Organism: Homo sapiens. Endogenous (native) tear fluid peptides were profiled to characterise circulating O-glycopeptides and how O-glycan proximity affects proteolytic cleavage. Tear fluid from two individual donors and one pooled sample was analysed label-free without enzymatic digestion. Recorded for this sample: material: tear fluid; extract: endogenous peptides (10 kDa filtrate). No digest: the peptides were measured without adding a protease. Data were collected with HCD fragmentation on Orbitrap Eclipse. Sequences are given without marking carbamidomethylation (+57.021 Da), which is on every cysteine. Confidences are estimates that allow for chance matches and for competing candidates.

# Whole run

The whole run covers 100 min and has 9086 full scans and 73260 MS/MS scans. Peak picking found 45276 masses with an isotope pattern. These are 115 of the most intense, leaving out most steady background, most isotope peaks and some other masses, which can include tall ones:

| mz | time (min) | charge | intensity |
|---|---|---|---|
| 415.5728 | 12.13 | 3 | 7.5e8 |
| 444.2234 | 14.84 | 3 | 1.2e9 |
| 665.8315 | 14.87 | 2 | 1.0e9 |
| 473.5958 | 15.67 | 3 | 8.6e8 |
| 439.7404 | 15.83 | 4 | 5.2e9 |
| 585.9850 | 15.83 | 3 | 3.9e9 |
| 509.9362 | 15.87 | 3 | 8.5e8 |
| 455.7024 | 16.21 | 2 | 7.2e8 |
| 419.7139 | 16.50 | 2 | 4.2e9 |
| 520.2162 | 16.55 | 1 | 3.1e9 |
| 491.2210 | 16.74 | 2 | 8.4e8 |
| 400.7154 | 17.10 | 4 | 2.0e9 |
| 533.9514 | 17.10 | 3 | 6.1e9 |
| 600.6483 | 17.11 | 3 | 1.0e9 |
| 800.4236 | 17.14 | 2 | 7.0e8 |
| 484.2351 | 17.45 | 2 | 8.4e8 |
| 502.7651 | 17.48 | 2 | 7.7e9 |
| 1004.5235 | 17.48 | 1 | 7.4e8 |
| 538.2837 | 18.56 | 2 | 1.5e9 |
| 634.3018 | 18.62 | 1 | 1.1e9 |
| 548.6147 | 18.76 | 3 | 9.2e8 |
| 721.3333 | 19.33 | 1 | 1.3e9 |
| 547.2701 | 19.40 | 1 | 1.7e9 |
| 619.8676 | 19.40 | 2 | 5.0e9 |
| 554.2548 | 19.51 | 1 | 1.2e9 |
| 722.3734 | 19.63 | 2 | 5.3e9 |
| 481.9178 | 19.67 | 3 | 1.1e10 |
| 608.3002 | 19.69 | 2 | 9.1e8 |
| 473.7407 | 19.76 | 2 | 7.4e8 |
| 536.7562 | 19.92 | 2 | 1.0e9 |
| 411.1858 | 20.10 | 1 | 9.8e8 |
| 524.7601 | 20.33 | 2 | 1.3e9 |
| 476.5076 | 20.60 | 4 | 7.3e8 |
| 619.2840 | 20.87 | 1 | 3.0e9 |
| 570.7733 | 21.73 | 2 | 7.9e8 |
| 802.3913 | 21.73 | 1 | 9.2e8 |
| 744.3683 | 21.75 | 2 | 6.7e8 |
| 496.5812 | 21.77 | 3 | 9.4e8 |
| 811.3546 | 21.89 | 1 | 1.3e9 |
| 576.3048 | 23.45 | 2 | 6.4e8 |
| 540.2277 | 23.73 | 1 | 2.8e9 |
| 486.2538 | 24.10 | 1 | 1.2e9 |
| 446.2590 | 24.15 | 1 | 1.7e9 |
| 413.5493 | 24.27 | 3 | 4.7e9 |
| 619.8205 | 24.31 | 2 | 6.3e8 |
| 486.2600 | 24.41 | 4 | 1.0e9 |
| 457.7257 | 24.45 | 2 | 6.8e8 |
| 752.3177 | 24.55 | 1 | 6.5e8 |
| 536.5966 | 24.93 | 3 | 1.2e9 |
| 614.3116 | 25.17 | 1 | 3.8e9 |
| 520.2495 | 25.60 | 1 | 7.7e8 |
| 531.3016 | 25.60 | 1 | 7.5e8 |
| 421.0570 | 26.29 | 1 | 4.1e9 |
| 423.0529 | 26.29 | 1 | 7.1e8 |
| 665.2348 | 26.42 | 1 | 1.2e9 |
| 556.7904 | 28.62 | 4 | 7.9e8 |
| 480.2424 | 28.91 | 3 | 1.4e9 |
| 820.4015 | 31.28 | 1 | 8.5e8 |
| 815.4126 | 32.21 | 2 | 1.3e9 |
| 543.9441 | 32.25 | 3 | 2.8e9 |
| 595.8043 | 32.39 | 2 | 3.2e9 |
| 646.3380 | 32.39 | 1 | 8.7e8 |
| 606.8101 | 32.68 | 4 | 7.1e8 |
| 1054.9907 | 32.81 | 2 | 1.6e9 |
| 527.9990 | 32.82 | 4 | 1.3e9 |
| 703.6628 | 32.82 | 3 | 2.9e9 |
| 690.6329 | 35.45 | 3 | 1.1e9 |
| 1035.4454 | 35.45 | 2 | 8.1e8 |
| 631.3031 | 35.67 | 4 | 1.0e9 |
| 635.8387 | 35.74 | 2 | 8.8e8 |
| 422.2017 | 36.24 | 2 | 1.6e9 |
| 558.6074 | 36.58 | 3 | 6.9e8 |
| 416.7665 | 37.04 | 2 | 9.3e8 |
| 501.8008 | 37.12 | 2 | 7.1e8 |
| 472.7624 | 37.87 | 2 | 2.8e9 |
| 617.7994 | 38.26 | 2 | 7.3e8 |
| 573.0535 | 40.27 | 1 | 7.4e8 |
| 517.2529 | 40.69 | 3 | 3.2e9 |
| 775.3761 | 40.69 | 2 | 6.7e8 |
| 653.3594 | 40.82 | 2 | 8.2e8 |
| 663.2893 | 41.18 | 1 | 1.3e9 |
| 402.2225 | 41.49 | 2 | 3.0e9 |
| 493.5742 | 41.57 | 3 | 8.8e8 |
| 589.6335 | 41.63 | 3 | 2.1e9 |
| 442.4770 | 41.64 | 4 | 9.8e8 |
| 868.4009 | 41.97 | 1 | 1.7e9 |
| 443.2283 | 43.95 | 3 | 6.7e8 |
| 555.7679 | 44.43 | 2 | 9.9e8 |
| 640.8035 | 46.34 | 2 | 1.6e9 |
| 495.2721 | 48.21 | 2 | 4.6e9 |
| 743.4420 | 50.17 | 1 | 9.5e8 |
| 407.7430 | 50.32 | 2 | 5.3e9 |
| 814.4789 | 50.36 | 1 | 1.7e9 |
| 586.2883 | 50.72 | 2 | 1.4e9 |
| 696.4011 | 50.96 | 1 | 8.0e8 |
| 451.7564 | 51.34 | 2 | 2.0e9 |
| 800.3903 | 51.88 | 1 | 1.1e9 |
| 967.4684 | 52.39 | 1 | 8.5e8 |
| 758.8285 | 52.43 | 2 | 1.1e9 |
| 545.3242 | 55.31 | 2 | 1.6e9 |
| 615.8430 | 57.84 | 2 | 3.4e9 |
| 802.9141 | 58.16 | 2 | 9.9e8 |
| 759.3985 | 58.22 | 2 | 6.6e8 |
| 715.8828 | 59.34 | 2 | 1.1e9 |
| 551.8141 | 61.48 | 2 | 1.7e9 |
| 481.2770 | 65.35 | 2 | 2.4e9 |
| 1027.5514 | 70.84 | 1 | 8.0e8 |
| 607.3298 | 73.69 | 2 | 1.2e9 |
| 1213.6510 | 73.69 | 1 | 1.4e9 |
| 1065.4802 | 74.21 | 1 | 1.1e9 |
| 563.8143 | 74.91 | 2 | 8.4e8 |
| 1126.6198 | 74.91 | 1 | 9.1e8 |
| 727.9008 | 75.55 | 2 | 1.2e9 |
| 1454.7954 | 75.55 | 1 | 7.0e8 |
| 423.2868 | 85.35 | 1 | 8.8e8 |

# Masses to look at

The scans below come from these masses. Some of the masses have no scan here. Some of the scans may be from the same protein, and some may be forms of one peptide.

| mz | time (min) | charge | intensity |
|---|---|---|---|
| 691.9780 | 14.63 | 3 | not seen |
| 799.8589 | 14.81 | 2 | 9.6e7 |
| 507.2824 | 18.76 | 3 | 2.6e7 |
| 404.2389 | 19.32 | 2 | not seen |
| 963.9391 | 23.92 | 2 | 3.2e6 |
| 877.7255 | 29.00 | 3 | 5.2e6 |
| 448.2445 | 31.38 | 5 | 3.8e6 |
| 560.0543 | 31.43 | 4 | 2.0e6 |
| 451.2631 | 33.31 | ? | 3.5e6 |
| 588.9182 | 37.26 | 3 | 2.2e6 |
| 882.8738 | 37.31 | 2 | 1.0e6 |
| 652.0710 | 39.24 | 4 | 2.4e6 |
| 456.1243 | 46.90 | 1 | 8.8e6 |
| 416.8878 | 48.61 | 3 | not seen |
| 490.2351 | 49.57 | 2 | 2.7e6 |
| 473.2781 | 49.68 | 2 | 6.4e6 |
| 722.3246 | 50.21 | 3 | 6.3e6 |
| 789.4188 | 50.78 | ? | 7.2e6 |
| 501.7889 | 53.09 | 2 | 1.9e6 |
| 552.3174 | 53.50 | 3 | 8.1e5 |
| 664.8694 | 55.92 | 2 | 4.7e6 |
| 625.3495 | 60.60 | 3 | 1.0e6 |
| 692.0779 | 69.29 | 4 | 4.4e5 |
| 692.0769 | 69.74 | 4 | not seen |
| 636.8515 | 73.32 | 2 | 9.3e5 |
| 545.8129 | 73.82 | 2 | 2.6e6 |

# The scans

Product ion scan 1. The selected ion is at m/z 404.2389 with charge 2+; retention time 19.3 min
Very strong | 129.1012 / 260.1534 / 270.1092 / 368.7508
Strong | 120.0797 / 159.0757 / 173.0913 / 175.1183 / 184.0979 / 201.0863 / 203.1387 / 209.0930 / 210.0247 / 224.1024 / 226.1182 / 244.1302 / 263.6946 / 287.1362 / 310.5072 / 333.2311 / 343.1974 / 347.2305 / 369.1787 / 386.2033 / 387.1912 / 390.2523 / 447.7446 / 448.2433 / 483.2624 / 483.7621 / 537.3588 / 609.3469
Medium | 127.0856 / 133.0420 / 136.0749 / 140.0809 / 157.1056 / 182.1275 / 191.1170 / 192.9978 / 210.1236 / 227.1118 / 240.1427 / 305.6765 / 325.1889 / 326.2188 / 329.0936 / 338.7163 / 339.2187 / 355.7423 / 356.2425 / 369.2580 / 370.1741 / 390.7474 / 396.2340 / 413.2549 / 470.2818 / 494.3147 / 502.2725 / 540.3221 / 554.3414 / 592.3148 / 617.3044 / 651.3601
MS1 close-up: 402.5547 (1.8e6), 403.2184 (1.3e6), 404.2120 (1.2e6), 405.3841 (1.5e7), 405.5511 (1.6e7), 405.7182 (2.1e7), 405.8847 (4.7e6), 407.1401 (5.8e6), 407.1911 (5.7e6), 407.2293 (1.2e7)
Annotation: no assignments
Best candidate: no reliable match

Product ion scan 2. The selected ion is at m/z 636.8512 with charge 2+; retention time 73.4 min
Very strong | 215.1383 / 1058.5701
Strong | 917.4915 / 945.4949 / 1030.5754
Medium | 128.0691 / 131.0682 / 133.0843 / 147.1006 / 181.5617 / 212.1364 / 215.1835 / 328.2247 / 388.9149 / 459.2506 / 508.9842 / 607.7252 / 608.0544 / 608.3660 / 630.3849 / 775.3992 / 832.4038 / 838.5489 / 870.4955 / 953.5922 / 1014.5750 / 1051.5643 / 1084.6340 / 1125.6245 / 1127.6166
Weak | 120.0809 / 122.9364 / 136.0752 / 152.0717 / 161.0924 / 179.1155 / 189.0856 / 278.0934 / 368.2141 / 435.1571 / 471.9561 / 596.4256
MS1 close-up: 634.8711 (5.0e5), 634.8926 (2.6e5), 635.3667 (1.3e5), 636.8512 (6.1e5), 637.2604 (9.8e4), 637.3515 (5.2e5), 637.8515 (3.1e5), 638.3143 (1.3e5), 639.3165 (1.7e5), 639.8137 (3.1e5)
Annotation:
- a2, 161.0924
- b2, 189.0856
- y2, 215.1383
- y3, 328.2247
- b4, 435.1571
- b8, 832.4038
- y8, 838.5489
- a9, 917.4915
- b9, 945.4949
- y9, 953.5922
- a10, 1030.5754
- b10, 1058.5701
- y10, 1084.6340
Best candidate: STMDALRGLLPV (confidence 99%)
From: Mesothelin (MSLN, Q13421)

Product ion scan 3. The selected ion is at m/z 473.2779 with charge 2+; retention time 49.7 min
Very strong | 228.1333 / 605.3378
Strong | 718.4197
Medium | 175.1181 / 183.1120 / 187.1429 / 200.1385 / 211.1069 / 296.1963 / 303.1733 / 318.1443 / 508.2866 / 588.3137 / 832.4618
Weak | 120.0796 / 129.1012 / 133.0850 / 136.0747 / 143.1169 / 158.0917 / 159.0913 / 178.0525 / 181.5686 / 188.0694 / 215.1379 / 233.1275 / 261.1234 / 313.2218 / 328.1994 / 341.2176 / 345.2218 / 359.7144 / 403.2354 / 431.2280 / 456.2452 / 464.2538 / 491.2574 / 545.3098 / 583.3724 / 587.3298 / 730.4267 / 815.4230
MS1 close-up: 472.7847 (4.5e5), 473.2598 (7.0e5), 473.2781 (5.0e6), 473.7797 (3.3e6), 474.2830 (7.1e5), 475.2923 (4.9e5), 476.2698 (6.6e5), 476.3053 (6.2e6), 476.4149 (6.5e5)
Annotation:
- imm. Y, 136.0747
- y1-NH3, 158.0917
- y1, 175.1181
- a2, 200.1385
- b2-NH3, 211.1069
- b2, 228.1333
- int PY-CO, 233.1275
- int PY, 261.1234
- y5++, 303.1733
- a3, 313.2218
- int PYG, 318.1443
- y3-NH3, 328.1994
- b3, 341.2176
- y3, 345.2218
- y6++, 359.7144
- int IPYG, 431.2280
- y4-NH3, 491.2574
- y4, 508.2866
- y5-NH3, 588.3137
- y5, 605.3378
- y6, 718.4197
- y7, 832.4618
Best candidate: LNIPYGIR (confidence 99%)
From: Proline-rich protein 27 (PRR27, Q6MZM9)

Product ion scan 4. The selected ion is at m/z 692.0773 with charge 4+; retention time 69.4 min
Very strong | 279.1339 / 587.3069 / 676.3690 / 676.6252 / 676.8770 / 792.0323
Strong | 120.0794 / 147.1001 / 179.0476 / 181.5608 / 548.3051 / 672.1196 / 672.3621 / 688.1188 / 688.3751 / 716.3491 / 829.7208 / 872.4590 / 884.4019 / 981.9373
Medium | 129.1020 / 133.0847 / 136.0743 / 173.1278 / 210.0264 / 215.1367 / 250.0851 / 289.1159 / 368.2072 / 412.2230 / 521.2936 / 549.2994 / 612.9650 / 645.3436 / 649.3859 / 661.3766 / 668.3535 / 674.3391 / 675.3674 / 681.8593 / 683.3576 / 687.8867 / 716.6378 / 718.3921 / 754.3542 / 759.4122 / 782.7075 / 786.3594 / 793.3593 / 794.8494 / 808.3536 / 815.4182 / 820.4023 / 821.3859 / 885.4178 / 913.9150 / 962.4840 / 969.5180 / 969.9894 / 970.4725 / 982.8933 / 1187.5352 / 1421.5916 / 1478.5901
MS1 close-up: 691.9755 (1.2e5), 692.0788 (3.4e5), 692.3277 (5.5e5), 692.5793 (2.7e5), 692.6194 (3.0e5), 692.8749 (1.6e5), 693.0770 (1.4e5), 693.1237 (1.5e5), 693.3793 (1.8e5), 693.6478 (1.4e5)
Annotation:
- imm. F, 120.0794
- imm. Y, 136.0743
- y2, 279.1339
- b4, 548.3051
- b5, 661.3766
- y6-H2O, 688.3751
- b6, 718.3921
- b21+++, 792.0323
- b14++, 808.3536
- y22+++, 821.3859
- b22+++, 829.7208
- b8, 962.4840
- b17++, 981.9373
- b21++, 1187.5352
- b12, 1421.5916
- b13, 1478.5901
Best candidate: RFPFIGEDDNDDGHPLHPSLNIPY (confidence 90%)
From: Proline-rich protein 27 (PRR27, Q6MZM9)

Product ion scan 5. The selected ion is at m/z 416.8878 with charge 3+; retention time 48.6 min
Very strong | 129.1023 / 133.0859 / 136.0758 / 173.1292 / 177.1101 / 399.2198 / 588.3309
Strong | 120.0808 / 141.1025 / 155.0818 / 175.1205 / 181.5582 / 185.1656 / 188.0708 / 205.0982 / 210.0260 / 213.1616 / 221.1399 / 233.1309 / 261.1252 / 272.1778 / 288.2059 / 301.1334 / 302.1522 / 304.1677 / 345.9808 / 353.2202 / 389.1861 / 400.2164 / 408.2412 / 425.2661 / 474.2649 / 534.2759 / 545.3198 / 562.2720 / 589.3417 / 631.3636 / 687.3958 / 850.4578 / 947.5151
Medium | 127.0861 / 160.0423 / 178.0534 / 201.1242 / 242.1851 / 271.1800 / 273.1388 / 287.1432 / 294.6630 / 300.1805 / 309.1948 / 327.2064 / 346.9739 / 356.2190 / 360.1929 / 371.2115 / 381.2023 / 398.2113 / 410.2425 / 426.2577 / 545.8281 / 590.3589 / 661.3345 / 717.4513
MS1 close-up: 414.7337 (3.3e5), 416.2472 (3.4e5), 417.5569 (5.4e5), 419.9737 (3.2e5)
Annotation:
- imm. F, 120.0808
- a2, 127.0861
- imm. Y, 136.0758
- b2, 155.0818
- y1, 175.1205
- y2-NH3, 271.1800
- y2, 288.2059
- y4++, 294.6630
- b3, 302.1522
- int PYV, 360.1929
- b4-H2O, 381.2023
- y3-NH3, 408.2412
- y3, 425.2661
- y7++, 474.2649
- a5, 534.2759
- b5, 562.2720
- y4, 588.3309
- b6, 661.3345
- y5, 687.3958
- y6, 850.4578
- y7, 947.5151
Best candidate: PGFPYVYHIR (confidence 99%)
From: Proline-rich protein 27 (PRR27, Q6MZM9)

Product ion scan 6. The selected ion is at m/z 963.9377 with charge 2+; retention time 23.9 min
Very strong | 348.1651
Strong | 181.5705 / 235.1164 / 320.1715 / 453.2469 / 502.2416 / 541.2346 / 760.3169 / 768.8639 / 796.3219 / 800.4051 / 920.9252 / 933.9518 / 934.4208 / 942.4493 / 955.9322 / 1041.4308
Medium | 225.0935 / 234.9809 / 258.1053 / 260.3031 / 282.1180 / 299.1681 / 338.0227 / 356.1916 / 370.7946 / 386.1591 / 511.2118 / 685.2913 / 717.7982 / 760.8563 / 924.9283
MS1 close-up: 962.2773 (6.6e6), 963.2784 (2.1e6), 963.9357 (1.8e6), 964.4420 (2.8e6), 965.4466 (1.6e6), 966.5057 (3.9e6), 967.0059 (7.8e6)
Annotation: no assignments
Best candidate: no peptide assigned

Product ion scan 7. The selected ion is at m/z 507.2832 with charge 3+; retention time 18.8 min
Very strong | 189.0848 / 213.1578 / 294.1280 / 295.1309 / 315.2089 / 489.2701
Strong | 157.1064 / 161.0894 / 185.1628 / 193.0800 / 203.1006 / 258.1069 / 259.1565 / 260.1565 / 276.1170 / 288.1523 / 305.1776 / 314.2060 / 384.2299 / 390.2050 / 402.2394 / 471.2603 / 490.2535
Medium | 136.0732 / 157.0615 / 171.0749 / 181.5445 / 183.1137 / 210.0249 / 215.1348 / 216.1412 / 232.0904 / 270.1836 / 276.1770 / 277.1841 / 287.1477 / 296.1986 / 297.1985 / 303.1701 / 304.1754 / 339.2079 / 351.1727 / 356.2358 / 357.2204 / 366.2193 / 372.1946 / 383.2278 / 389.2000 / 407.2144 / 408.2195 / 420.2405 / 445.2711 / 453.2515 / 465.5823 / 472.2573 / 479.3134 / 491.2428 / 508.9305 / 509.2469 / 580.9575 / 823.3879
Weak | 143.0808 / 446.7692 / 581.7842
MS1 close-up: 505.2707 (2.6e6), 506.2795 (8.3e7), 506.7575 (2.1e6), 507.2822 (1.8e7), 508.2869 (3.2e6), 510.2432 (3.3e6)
Annotation: no assignments
Best candidate: unidentified

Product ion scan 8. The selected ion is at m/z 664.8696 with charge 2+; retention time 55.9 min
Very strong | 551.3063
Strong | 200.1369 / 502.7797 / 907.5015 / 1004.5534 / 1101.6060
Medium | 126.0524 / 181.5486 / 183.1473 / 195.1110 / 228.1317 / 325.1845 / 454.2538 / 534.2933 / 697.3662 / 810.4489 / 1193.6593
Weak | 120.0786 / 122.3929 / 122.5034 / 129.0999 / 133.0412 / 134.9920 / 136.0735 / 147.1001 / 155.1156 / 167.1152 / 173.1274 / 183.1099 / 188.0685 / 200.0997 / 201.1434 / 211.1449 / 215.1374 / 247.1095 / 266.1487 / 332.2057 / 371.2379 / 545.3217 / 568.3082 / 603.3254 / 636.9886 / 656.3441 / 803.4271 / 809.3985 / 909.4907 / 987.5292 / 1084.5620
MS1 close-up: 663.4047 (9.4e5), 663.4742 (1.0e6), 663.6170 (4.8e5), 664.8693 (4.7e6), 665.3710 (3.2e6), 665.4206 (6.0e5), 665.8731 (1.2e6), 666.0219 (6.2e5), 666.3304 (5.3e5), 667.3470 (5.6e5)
Annotation:
- imm. Y, 136.0735
- int LP-CO, 183.1473
- int PP, 195.1110
- a2, 200.1369
- int LP, 211.1449
- y2, 215.1374
- b2, 228.1317
- b3, 325.1845
- y3, 371.2379
- y7++, 454.2538
- y8++, 502.7797
- y9++, 551.3063
- int PPPLY, 568.3082
- y5, 697.3662
- y6, 810.4489
- y7, 907.5015
- y8-NH3, 987.5292
- y8, 1004.5534
- y9, 1101.6060
Best candidate: NLPPPLYYRPV (confidence 99%)
From: Proline-rich protein 27 (PRR27, Q6MZM9)

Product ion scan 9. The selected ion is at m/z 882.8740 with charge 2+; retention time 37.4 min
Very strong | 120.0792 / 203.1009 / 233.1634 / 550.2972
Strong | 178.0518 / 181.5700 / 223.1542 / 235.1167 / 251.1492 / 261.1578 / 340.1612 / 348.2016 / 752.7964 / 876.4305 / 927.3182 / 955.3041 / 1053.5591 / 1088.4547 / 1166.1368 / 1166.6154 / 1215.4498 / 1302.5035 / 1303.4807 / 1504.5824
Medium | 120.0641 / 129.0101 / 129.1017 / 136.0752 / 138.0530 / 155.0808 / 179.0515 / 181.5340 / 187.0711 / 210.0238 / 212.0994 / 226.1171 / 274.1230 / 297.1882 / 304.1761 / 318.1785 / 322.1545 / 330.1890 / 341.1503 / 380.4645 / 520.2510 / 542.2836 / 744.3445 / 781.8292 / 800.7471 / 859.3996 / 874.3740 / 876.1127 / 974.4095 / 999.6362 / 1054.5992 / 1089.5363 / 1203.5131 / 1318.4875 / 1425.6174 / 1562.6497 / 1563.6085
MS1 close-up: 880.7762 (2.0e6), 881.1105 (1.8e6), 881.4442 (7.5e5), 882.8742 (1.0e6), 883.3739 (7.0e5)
Annotation:
- imm. F, 120.0792
- int GE, 187.0711
- y2, 203.1009
- int LH-CO, 223.1542
- a2, 233.1634
- int HP, 235.1167
- int LH, 251.1492
- b2, 261.1578
- b3, 318.1785
- y3-H2O, 322.1545
- y3, 340.1612
- int HPL, 348.2016
- y5, 550.2972
- y14++, 752.7964
- b14++, 781.8292
- y8, 859.3996
- precursor-NH3++, 874.3740
- y10, 1088.4547
- y11, 1203.5131
- b11, 1215.4498
- b13, 1425.6174
- y14, 1504.5824
- b14, 1562.6497
Best candidate: FIGEDDNDDGHPLHPS (confidence 99%)
From: Proline-rich protein 27 (PRR27, Q6MZM9)

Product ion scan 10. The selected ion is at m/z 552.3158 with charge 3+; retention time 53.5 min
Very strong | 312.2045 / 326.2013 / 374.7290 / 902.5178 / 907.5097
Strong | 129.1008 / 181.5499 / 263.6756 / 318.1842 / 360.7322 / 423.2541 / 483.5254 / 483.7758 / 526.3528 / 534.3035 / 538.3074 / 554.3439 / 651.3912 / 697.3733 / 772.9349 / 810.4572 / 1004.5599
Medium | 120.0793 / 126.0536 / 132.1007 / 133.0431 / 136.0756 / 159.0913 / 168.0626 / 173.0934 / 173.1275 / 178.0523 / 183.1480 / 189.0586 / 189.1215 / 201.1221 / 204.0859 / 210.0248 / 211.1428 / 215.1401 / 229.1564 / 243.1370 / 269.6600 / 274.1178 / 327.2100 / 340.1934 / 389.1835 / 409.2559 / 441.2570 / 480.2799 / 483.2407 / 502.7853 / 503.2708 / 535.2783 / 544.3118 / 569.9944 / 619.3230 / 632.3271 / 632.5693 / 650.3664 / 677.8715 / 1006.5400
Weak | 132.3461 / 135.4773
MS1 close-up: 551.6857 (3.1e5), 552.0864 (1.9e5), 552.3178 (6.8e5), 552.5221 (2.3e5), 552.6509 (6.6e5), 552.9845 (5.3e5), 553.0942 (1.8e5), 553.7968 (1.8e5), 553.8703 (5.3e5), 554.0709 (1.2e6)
Compared with scan 8, the neutral mass is about 326.20 Da heavier. Recurring here: scan 8's y2, y5, y6, y7, y8 and y8++. Moved by the same mass: scan 8's b2 to 554.3439 (b5 here), b3 to 651.3912 (b6 here).
Annotation:
- imm. Y, 136.0756
- int LP-CO, 183.1480
- int LP, 211.1428
- y2, 215.1401
- b6++, 326.2013
- b3, 327.2100
- b7++, 374.7290
- b8++, 423.2541
- b4, 441.2570
- int YYR, 483.2407
- y8++, 502.7853
- y4, 534.3035
- b5, 554.3439
- b6, 651.3912
- y5, 697.3733
- y6, 810.4572
- y7, 907.5097
- y8, 1004.5599
Best candidate: GIRNLPPPLYYRPV (confidence 99%)
From: Proline-rich protein 27 (PRR27, Q6MZM9)

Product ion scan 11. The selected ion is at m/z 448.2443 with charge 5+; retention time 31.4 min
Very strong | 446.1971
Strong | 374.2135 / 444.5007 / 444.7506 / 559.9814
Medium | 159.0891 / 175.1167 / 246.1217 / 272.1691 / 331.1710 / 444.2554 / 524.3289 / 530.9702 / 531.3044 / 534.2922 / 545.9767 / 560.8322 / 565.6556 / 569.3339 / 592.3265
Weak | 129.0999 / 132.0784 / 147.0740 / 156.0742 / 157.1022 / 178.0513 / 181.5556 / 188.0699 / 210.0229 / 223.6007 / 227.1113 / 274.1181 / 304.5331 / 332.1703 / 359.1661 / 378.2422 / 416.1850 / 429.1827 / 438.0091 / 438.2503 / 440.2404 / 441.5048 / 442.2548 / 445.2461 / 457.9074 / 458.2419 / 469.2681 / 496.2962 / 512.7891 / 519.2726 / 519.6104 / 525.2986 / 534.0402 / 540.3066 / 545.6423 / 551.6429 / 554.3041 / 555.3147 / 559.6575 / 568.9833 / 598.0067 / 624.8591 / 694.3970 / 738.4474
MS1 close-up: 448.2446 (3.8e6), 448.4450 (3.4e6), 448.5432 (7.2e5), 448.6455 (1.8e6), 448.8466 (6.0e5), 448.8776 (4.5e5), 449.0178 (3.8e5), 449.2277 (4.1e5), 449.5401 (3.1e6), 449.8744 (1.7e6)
Annotation:
- a2, 147.0740
- imm. W, 159.0891
- y1, 175.1167
- b4++, 223.6007
- y2, 272.1691
- y7+++, 304.5331
- b3, 331.1710
- int SRD, 359.1661
- y6++, 378.2422
- b4, 446.1971
- y4-NH3, 524.3289
- y9-NH3++, 560.8322
- y13+++, 565.6556
- y9++, 569.3339
- y14+++, 598.0067
- y10-NH3++, 624.8591
- y6-NH3, 738.4474
Best candidate: SSRDPSWRQPERTILRPR (confidence 90%)
From: Mesothelin (MSLN, Q13421)

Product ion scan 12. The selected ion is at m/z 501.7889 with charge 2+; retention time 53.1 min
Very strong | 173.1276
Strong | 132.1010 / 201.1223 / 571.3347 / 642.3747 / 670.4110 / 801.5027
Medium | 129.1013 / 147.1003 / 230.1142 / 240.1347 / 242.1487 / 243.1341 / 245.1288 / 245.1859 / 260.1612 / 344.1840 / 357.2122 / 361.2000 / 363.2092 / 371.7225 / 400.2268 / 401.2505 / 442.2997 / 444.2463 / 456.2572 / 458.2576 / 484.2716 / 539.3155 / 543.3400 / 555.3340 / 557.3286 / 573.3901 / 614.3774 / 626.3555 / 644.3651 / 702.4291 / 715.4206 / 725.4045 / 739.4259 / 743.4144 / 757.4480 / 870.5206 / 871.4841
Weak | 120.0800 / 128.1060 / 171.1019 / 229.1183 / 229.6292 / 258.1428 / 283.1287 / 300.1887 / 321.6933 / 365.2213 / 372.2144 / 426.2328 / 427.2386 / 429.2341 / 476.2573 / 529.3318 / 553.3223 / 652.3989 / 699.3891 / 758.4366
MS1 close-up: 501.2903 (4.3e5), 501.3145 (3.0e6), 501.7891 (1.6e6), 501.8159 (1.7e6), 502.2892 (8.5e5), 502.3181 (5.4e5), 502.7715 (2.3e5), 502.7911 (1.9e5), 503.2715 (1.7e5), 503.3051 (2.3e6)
Annotation:
- imm. F, 120.0800
- y1, 132.1010
- b4++, 229.6292
- y2-H2O, 242.1487
- y2-NH3, 243.1341
- y2, 260.1612
- b6++, 321.6933
- y3-NH3, 344.1840
- b3, 361.2000
- b7-H2O++, 363.2092
- b7++, 372.2144
- b8-H2O++, 427.2386
- b4, 458.2576
- a5, 543.3400
- b5-H2O, 553.3223
- b5, 571.3347
- a6, 614.3774
- b6, 642.3747
- b7-H2O, 725.4045
- b7, 743.4144
- b8, 871.4841
Best candidate: RGFPLATQL (confidence 95%)
From: Proline-rich protein 27 (PRR27, Q6MZM9)

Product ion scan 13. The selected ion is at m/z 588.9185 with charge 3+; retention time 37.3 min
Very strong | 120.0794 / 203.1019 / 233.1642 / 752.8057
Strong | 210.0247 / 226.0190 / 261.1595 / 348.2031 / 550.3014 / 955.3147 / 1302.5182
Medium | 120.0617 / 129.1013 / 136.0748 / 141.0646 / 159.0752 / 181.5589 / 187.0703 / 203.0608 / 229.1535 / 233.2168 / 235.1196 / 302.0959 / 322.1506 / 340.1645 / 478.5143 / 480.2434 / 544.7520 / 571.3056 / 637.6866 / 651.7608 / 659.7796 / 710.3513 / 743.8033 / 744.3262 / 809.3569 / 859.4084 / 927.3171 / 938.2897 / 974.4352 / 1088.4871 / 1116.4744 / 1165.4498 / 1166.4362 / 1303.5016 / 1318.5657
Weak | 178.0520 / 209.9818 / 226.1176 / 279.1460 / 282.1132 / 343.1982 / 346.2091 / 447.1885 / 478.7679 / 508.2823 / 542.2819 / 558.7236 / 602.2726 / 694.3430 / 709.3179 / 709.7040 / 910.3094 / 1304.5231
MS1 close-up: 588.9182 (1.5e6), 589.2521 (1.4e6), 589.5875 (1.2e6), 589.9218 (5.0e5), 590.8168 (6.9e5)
Same neutral mass as scan 9, in a different charge state and at about the same time. The peaks in common include that scan's b2, y2, y3, y5, y8 and y14++.
Annotation:
- imm. F, 120.0794
- y2, 203.1019
- a2, 233.1642
- int HP, 235.1196
- b2, 261.1595
- y3-H2O, 322.1506
- y3, 340.1645
- int HPL, 348.2031
- y10++, 544.7520
- y5, 550.3014
- y12++, 659.7796
- y14-H2O++, 743.8033
- y14++, 752.8057
- y15++, 809.3569
- y8, 859.4084
- y9, 974.4352
- y10, 1088.4871
Best candidate: FIGEDDNDDGHPLHPS (confidence 99%)
From: Proline-rich protein 27 (PRR27, Q6MZM9)

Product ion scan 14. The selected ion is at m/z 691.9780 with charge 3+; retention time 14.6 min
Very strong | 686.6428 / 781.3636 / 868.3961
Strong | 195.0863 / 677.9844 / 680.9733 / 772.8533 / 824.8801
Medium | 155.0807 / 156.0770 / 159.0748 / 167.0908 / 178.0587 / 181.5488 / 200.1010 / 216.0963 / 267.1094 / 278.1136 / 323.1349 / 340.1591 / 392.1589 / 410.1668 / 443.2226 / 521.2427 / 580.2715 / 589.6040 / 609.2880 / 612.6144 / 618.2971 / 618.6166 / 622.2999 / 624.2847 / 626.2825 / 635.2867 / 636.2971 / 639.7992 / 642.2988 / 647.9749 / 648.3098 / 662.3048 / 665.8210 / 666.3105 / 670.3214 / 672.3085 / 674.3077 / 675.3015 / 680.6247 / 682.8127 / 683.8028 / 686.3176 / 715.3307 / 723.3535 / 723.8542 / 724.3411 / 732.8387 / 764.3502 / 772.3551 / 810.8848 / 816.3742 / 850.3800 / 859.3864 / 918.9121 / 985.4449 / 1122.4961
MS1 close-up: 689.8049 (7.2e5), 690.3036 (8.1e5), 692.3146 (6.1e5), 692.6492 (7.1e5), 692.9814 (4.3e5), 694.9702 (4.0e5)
Annotation: no assignments
Best candidate: unassigned

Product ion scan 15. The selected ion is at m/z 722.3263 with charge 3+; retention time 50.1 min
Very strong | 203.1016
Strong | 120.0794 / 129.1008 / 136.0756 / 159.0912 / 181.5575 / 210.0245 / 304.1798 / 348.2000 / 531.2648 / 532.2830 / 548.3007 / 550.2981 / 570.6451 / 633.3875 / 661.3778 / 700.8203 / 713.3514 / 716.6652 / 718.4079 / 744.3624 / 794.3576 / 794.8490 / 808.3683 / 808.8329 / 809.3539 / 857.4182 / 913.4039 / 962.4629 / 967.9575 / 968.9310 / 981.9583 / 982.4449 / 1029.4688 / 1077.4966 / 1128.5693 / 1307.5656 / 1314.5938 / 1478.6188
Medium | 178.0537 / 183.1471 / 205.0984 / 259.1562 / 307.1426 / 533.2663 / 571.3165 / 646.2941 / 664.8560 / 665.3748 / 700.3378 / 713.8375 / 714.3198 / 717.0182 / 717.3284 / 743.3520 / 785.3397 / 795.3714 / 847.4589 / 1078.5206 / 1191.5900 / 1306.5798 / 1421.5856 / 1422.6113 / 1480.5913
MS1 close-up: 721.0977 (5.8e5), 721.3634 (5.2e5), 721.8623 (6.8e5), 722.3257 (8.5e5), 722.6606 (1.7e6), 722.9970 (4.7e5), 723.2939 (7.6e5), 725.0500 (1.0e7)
Relative to scan 13, this peptide measures about 400.22 Da heavier. Recurring here: scan 13's y2, y5 and y15++. Moved by the same mass: scan 13's b2 to 661.3778 (b5 here).
Annotation:
- imm. F, 120.0794
- y2, 203.1016
- b2, 304.1798
- b4-NH3, 531.2648
- y5-H2O, 532.2830
- b4, 548.3007
- y5, 550.2981
- a5, 633.3875
- b5, 661.3778
- precursor-NH3+++, 716.6652
- b6, 718.4079
- y15++, 809.3539
- b7, 847.4589
- b16++, 913.4039
- b8, 962.4629
- b17++, 981.9583
- b9, 1077.4966
- b11, 1306.5798
- b12, 1421.5856
- b13, 1478.6188
Best candidate: RFPFIGEDDNDDGHPLHPS (confidence 99%)
From: Proline-rich protein 27 (PRR27, Q6MZM9)

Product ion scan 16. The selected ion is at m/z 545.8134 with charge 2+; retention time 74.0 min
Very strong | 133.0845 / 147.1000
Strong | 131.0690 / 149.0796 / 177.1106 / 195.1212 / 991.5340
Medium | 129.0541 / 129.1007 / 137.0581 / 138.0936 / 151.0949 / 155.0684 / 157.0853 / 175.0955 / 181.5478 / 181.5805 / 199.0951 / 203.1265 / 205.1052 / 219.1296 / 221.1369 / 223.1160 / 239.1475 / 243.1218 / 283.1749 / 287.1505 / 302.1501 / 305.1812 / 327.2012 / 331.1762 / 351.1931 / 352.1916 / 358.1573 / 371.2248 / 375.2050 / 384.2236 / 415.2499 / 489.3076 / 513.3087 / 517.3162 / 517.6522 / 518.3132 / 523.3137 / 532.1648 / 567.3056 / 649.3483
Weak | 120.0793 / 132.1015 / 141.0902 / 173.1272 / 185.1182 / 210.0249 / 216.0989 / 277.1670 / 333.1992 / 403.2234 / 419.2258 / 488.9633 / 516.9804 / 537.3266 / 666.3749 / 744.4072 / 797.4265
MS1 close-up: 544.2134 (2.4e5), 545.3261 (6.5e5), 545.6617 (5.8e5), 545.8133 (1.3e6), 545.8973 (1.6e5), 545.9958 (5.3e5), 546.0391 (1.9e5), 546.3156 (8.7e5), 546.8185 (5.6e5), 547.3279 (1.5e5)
Annotation: no assignments
Best candidate: none found

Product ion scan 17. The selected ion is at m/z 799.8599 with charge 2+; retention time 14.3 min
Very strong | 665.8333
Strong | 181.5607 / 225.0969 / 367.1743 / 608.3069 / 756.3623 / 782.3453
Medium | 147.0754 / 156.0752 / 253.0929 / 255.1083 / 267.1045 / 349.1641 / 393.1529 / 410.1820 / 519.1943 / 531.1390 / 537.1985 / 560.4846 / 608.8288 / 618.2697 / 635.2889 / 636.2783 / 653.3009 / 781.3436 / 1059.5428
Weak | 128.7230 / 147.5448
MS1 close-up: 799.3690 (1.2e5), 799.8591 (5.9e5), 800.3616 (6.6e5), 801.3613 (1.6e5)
Annotation: no assignments
Best candidate: unknown

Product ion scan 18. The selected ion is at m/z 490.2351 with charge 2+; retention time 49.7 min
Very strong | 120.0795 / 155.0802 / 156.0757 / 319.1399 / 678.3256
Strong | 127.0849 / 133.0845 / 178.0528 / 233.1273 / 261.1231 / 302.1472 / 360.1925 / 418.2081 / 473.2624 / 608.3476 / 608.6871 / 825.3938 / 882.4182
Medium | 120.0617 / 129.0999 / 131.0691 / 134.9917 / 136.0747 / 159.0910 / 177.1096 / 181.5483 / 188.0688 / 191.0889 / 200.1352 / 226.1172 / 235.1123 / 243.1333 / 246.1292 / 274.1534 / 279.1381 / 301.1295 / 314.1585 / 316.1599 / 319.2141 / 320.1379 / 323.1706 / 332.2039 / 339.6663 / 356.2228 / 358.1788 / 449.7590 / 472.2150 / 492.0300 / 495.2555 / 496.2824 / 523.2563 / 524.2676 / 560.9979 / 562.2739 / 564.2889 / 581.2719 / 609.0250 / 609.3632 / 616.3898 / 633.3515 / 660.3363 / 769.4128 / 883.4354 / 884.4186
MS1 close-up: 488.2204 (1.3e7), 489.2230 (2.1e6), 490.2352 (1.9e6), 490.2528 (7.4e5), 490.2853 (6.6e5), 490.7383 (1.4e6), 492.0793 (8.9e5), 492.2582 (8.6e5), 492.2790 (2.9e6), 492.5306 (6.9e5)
Relative to scan 5, the neutral mass is about 269.19 Da lighter. Recurring here: that scan's b2 and b3. Moved by the same mass: that scan's y3 to 156.0757 (y1 here), y4 to 319.1399 (y2 here), y5 to 418.2081 (y3 here), y6 to 581.2719 (y4 here), y7 to 678.3256 (y5 here).
Annotation:
- imm. F, 120.0795
- a2, 127.0849
- imm. Y, 136.0747
- b2, 155.0802
- y1, 156.0757
- int PY-CO, 233.1273
- int PY, 261.1231
- a3, 274.1534
- y2-H2O, 301.1295
- b3, 302.1472
- y2, 319.1399
- y5++, 339.6663
- int PYV, 360.1925
- y3, 418.2081
- int PYVY, 523.2563
- y4, 581.2719
- y5, 678.3256
- y6, 825.3938
- y7, 882.4182
Best candidate: PGFPYVYH (confidence 99%)
From: Proline-rich protein 27 (PRR27, Q6MZM9)

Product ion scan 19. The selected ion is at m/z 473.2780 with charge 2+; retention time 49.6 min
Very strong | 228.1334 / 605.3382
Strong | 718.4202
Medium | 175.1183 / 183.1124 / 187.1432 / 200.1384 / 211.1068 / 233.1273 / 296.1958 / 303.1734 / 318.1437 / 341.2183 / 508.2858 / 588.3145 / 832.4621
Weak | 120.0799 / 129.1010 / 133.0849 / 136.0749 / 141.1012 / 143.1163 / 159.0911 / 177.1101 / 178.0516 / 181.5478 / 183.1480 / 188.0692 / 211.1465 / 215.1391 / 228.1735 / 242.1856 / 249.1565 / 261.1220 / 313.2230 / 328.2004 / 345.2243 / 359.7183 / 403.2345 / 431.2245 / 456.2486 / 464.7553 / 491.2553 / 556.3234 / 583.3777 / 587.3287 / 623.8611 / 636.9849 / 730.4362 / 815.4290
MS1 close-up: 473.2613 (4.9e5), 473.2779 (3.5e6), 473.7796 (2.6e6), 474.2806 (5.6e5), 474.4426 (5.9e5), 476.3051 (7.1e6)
The same precursor as scan 3 and at about the same time. Shared peaks include that scan's y1, y3, y4, y5, y5++, y6, y6++ and y7.
Annotation:
- imm. Y, 136.0749
- y1, 175.1183
- a2, 200.1384
- b2-NH3, 211.1068
- b2, 228.1334
- int PY-CO, 233.1273
- int PY, 261.1220
- y5++, 303.1734
- a3, 313.2230
- int PYG, 318.1437
- y3-NH3, 328.2004
- b3, 341.2183
- y3, 345.2243
- y6++, 359.7183
- int IPYG, 431.2245
- y4-NH3, 491.2553
- y4, 508.2858
- y5-NH3, 588.3145
- y5, 605.3382
- y6, 718.4202
- y7-NH3, 815.4290
- y7, 832.4621
Best candidate: LNIPYGIR (confidence 99%)
From: Proline-rich protein 27 (PRR27, Q6MZM9)

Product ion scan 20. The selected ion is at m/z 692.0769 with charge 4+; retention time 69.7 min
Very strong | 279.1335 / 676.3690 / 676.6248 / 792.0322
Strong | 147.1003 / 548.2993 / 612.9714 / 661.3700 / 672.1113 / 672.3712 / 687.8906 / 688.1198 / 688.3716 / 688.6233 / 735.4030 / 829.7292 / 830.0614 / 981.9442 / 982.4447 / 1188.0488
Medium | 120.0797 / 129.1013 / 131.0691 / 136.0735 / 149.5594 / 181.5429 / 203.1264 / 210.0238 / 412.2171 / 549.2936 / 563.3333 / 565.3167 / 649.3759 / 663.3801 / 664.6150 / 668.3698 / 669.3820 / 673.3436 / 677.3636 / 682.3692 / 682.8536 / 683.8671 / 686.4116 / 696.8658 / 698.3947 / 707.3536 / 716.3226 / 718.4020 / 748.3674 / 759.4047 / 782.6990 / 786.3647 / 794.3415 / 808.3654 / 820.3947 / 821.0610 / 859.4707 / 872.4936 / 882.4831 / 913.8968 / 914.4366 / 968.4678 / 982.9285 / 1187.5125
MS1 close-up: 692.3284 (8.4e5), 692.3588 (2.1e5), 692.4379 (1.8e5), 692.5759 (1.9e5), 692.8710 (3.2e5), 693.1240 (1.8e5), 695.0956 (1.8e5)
The same precursor as scan 4 and at about the same time. The peaks in common include that scan's b4, b6, b17++, b21+++, b22+++ and y2.
Annotation:
- imm. F, 120.0797
- imm. Y, 136.0735
- y2, 279.1335
- int PSLN, 412.2171
- b4, 548.2993
- y6-H2O, 688.3716
- b19+++, 716.3226
- b6, 718.4020
- b21+++, 792.0322
- b22+++, 829.7292
- b22+++ iso1, 830.0614
- b17++, 981.9442
- b17++ iso1, 982.4447
Best candidate: RFPFIGEDDNDDGHPLHPSLNIPY (confidence 90%)
From: Proline-rich protein 27 (PRR27, Q6MZM9)

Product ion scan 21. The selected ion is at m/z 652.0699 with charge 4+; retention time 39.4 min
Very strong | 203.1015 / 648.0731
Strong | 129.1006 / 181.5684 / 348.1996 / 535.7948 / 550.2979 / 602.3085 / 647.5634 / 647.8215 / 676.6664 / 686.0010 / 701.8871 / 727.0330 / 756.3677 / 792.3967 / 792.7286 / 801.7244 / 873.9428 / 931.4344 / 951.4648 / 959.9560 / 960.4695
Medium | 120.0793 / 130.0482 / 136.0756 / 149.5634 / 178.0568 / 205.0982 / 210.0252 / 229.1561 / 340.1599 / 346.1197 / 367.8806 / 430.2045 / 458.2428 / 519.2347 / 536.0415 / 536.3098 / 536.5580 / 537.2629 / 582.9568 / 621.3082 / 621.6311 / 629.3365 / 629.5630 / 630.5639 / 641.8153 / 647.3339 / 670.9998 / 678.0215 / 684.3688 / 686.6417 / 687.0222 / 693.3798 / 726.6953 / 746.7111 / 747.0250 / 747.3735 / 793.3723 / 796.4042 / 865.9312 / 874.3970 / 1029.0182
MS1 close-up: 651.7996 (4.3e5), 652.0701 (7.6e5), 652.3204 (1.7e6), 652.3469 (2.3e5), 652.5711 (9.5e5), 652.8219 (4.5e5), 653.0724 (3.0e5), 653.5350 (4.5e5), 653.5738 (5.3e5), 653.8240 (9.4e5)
Relative to scan 13, this peptide measures about 840.52 Da heavier. The peaks in common include scan 13's y2, y3 and y5.
Annotation:
- imm. F, 120.0793
- y2, 203.1015
- y3, 340.1599
- int HPL, 348.1996
- y8++, 430.2045
- y5, 550.2979
- b14+++, 582.9568
- b15+++, 621.3082
- precursor-H2O++++, 647.5634
- precursor-NH3++++, 647.8215
- precursor-NH3++++ iso1, 648.0731
- b17+++, 686.0010
- b11-NH3++, 693.3798
- b11++, 701.8871
- b20+++, 801.7244
- b14++, 873.9428
- b15++, 931.4344
- b16++, 959.9560
Best candidate: RKRRFPFIGEDDNDDGHPLHPS (confidence 90%)
From: Proline-rich protein 27 (PRR27, Q6MZM9)

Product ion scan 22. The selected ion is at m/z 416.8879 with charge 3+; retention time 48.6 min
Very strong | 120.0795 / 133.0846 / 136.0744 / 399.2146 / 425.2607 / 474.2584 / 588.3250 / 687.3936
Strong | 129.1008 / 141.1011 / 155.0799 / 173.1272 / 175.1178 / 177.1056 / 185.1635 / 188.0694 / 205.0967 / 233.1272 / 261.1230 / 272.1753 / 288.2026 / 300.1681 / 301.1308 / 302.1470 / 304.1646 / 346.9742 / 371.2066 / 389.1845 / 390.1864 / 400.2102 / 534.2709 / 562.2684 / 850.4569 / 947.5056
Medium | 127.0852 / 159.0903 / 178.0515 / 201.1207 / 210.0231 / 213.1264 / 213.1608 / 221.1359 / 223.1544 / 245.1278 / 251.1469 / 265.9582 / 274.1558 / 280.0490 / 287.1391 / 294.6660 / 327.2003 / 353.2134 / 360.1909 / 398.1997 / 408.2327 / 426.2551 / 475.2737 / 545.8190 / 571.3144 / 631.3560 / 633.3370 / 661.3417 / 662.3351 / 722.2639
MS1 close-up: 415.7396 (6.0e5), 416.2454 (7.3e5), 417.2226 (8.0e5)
Same precursor as scan 5 and at about the same time. The peaks in common include that scan's y2, y3, y4, y4++, y5, y6, y7 and y7++.
Annotation:
- imm. F, 120.0795
- a2, 127.0852
- imm. Y, 136.0744
- b2, 155.0799
- y1, 175.1178
- int GF, 205.0967
- int PY-CO, 233.1272
- int FP, 245.1278
- int PY, 261.1230
- a3, 274.1558
- y2, 288.2026
- y4++, 294.6660
- int YH, 301.1308
- b3, 302.1470
- int PYV, 360.1909
- y3-NH3, 408.2327
- y3, 425.2607
- y7++, 474.2584
- a5, 534.2709
- b5, 562.2684
- y4, 588.3250
- a6, 633.3370
- b6, 661.3417
- y5, 687.3936
- y6, 850.4569
- y7, 947.5056
Best candidate: PGFPYVYHIR (confidence 99%)
From: Proline-rich protein 27 (PRR27, Q6MZM9)

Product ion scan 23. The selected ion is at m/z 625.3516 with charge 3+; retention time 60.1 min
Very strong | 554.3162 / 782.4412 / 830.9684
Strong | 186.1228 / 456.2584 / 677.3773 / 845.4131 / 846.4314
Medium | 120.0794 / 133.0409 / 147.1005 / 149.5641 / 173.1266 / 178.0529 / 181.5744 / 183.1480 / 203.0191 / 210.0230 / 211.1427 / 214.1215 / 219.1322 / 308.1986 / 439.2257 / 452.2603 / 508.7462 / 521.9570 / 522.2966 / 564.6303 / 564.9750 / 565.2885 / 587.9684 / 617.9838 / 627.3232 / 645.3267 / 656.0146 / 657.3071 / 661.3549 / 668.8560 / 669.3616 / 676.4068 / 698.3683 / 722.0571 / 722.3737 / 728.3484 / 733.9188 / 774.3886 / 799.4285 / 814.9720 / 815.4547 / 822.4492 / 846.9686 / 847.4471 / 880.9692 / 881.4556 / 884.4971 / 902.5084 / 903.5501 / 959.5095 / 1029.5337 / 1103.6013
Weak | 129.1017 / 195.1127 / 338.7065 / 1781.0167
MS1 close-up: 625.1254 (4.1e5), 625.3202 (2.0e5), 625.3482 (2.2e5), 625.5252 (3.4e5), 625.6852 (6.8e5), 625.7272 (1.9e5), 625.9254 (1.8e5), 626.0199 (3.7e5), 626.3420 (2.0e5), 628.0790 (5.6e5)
Annotation:
- imm. F, 120.0794
- a2, 186.1228
- b2, 214.1215
- int PPL, 308.1986
- y4-NH3, 439.2257
- y4, 456.2584
- y15+++, 554.3162
- y12-NH3++, 668.8560
- y12-NH3++ iso1, 669.3616
- y12++, 677.3773
- y13++, 733.9188
- y14++, 782.4412
- y15-NH3++, 822.4492
- y15++, 830.9684
Best candidate: NVPPLPPRGFPFVPPSR (confidence 90%)
From: Proline-rich protein 27 (PRR27, Q6MZM9)

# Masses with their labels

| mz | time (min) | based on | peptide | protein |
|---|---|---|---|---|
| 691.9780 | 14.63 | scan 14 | no label | - |
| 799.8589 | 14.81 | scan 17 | no label | - |
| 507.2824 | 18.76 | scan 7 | no label | - |
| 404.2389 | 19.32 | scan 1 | no label | - |
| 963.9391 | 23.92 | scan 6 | no label | - |
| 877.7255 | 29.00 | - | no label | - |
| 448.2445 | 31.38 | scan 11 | SSRDPSWRQPERTILRPR | MSLN |
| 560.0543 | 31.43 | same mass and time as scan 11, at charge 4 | SSRDPSWRQPERTILRPR | MSLN |
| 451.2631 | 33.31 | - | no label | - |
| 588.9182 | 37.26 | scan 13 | FIGEDDNDDGHPLHPS | PRR27 |
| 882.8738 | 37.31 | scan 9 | FIGEDDNDDGHPLHPS | PRR27 |
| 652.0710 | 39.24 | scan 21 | RKRRFPFIGEDDNDDGHPLHPS | PRR27 |
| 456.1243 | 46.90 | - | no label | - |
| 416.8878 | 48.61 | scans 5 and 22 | PGFPYVYHIR | PRR27 |
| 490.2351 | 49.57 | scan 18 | PGFPYVYH | PRR27 |
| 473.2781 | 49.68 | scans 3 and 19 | LNIPYGIR | PRR27 |
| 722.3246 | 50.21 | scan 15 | RFPFIGEDDNDDGHPLHPS | PRR27 |
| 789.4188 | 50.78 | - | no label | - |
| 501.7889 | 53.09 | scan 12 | RGFPLATQL | PRR27 |
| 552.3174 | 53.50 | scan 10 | GIRNLPPPLYYRPV | PRR27 |
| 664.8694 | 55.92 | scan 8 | NLPPPLYYRPV | PRR27 |
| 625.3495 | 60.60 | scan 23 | NVPPLPPRGFPFVPPSR | PRR27 |
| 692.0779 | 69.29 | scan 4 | RFPFIGEDDNDDGHPLHPSLNIPY | PRR27 |
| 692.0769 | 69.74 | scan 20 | RFPFIGEDDNDDGHPLHPSLNIPY | PRR27 |
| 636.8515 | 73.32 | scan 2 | STMDALRGLLPV | MSLN |
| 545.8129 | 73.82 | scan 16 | no label | - |

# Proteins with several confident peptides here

- Scans 2 and 11: 2 peptides of Mesothelin (MSLN, Q13421). These scans cover residues 243-254 and 275-292 of its 630 residues.
- Scans 3, 4, 5, 8, 9, 10, 12, 13, 15, 18, 19, 20, 21, 22 and 23: 11 peptides of Proline-rich protein 27 (PRR27, Q6MZM9). These scans cover residues 16-56 and 82-116 of its 219 residues.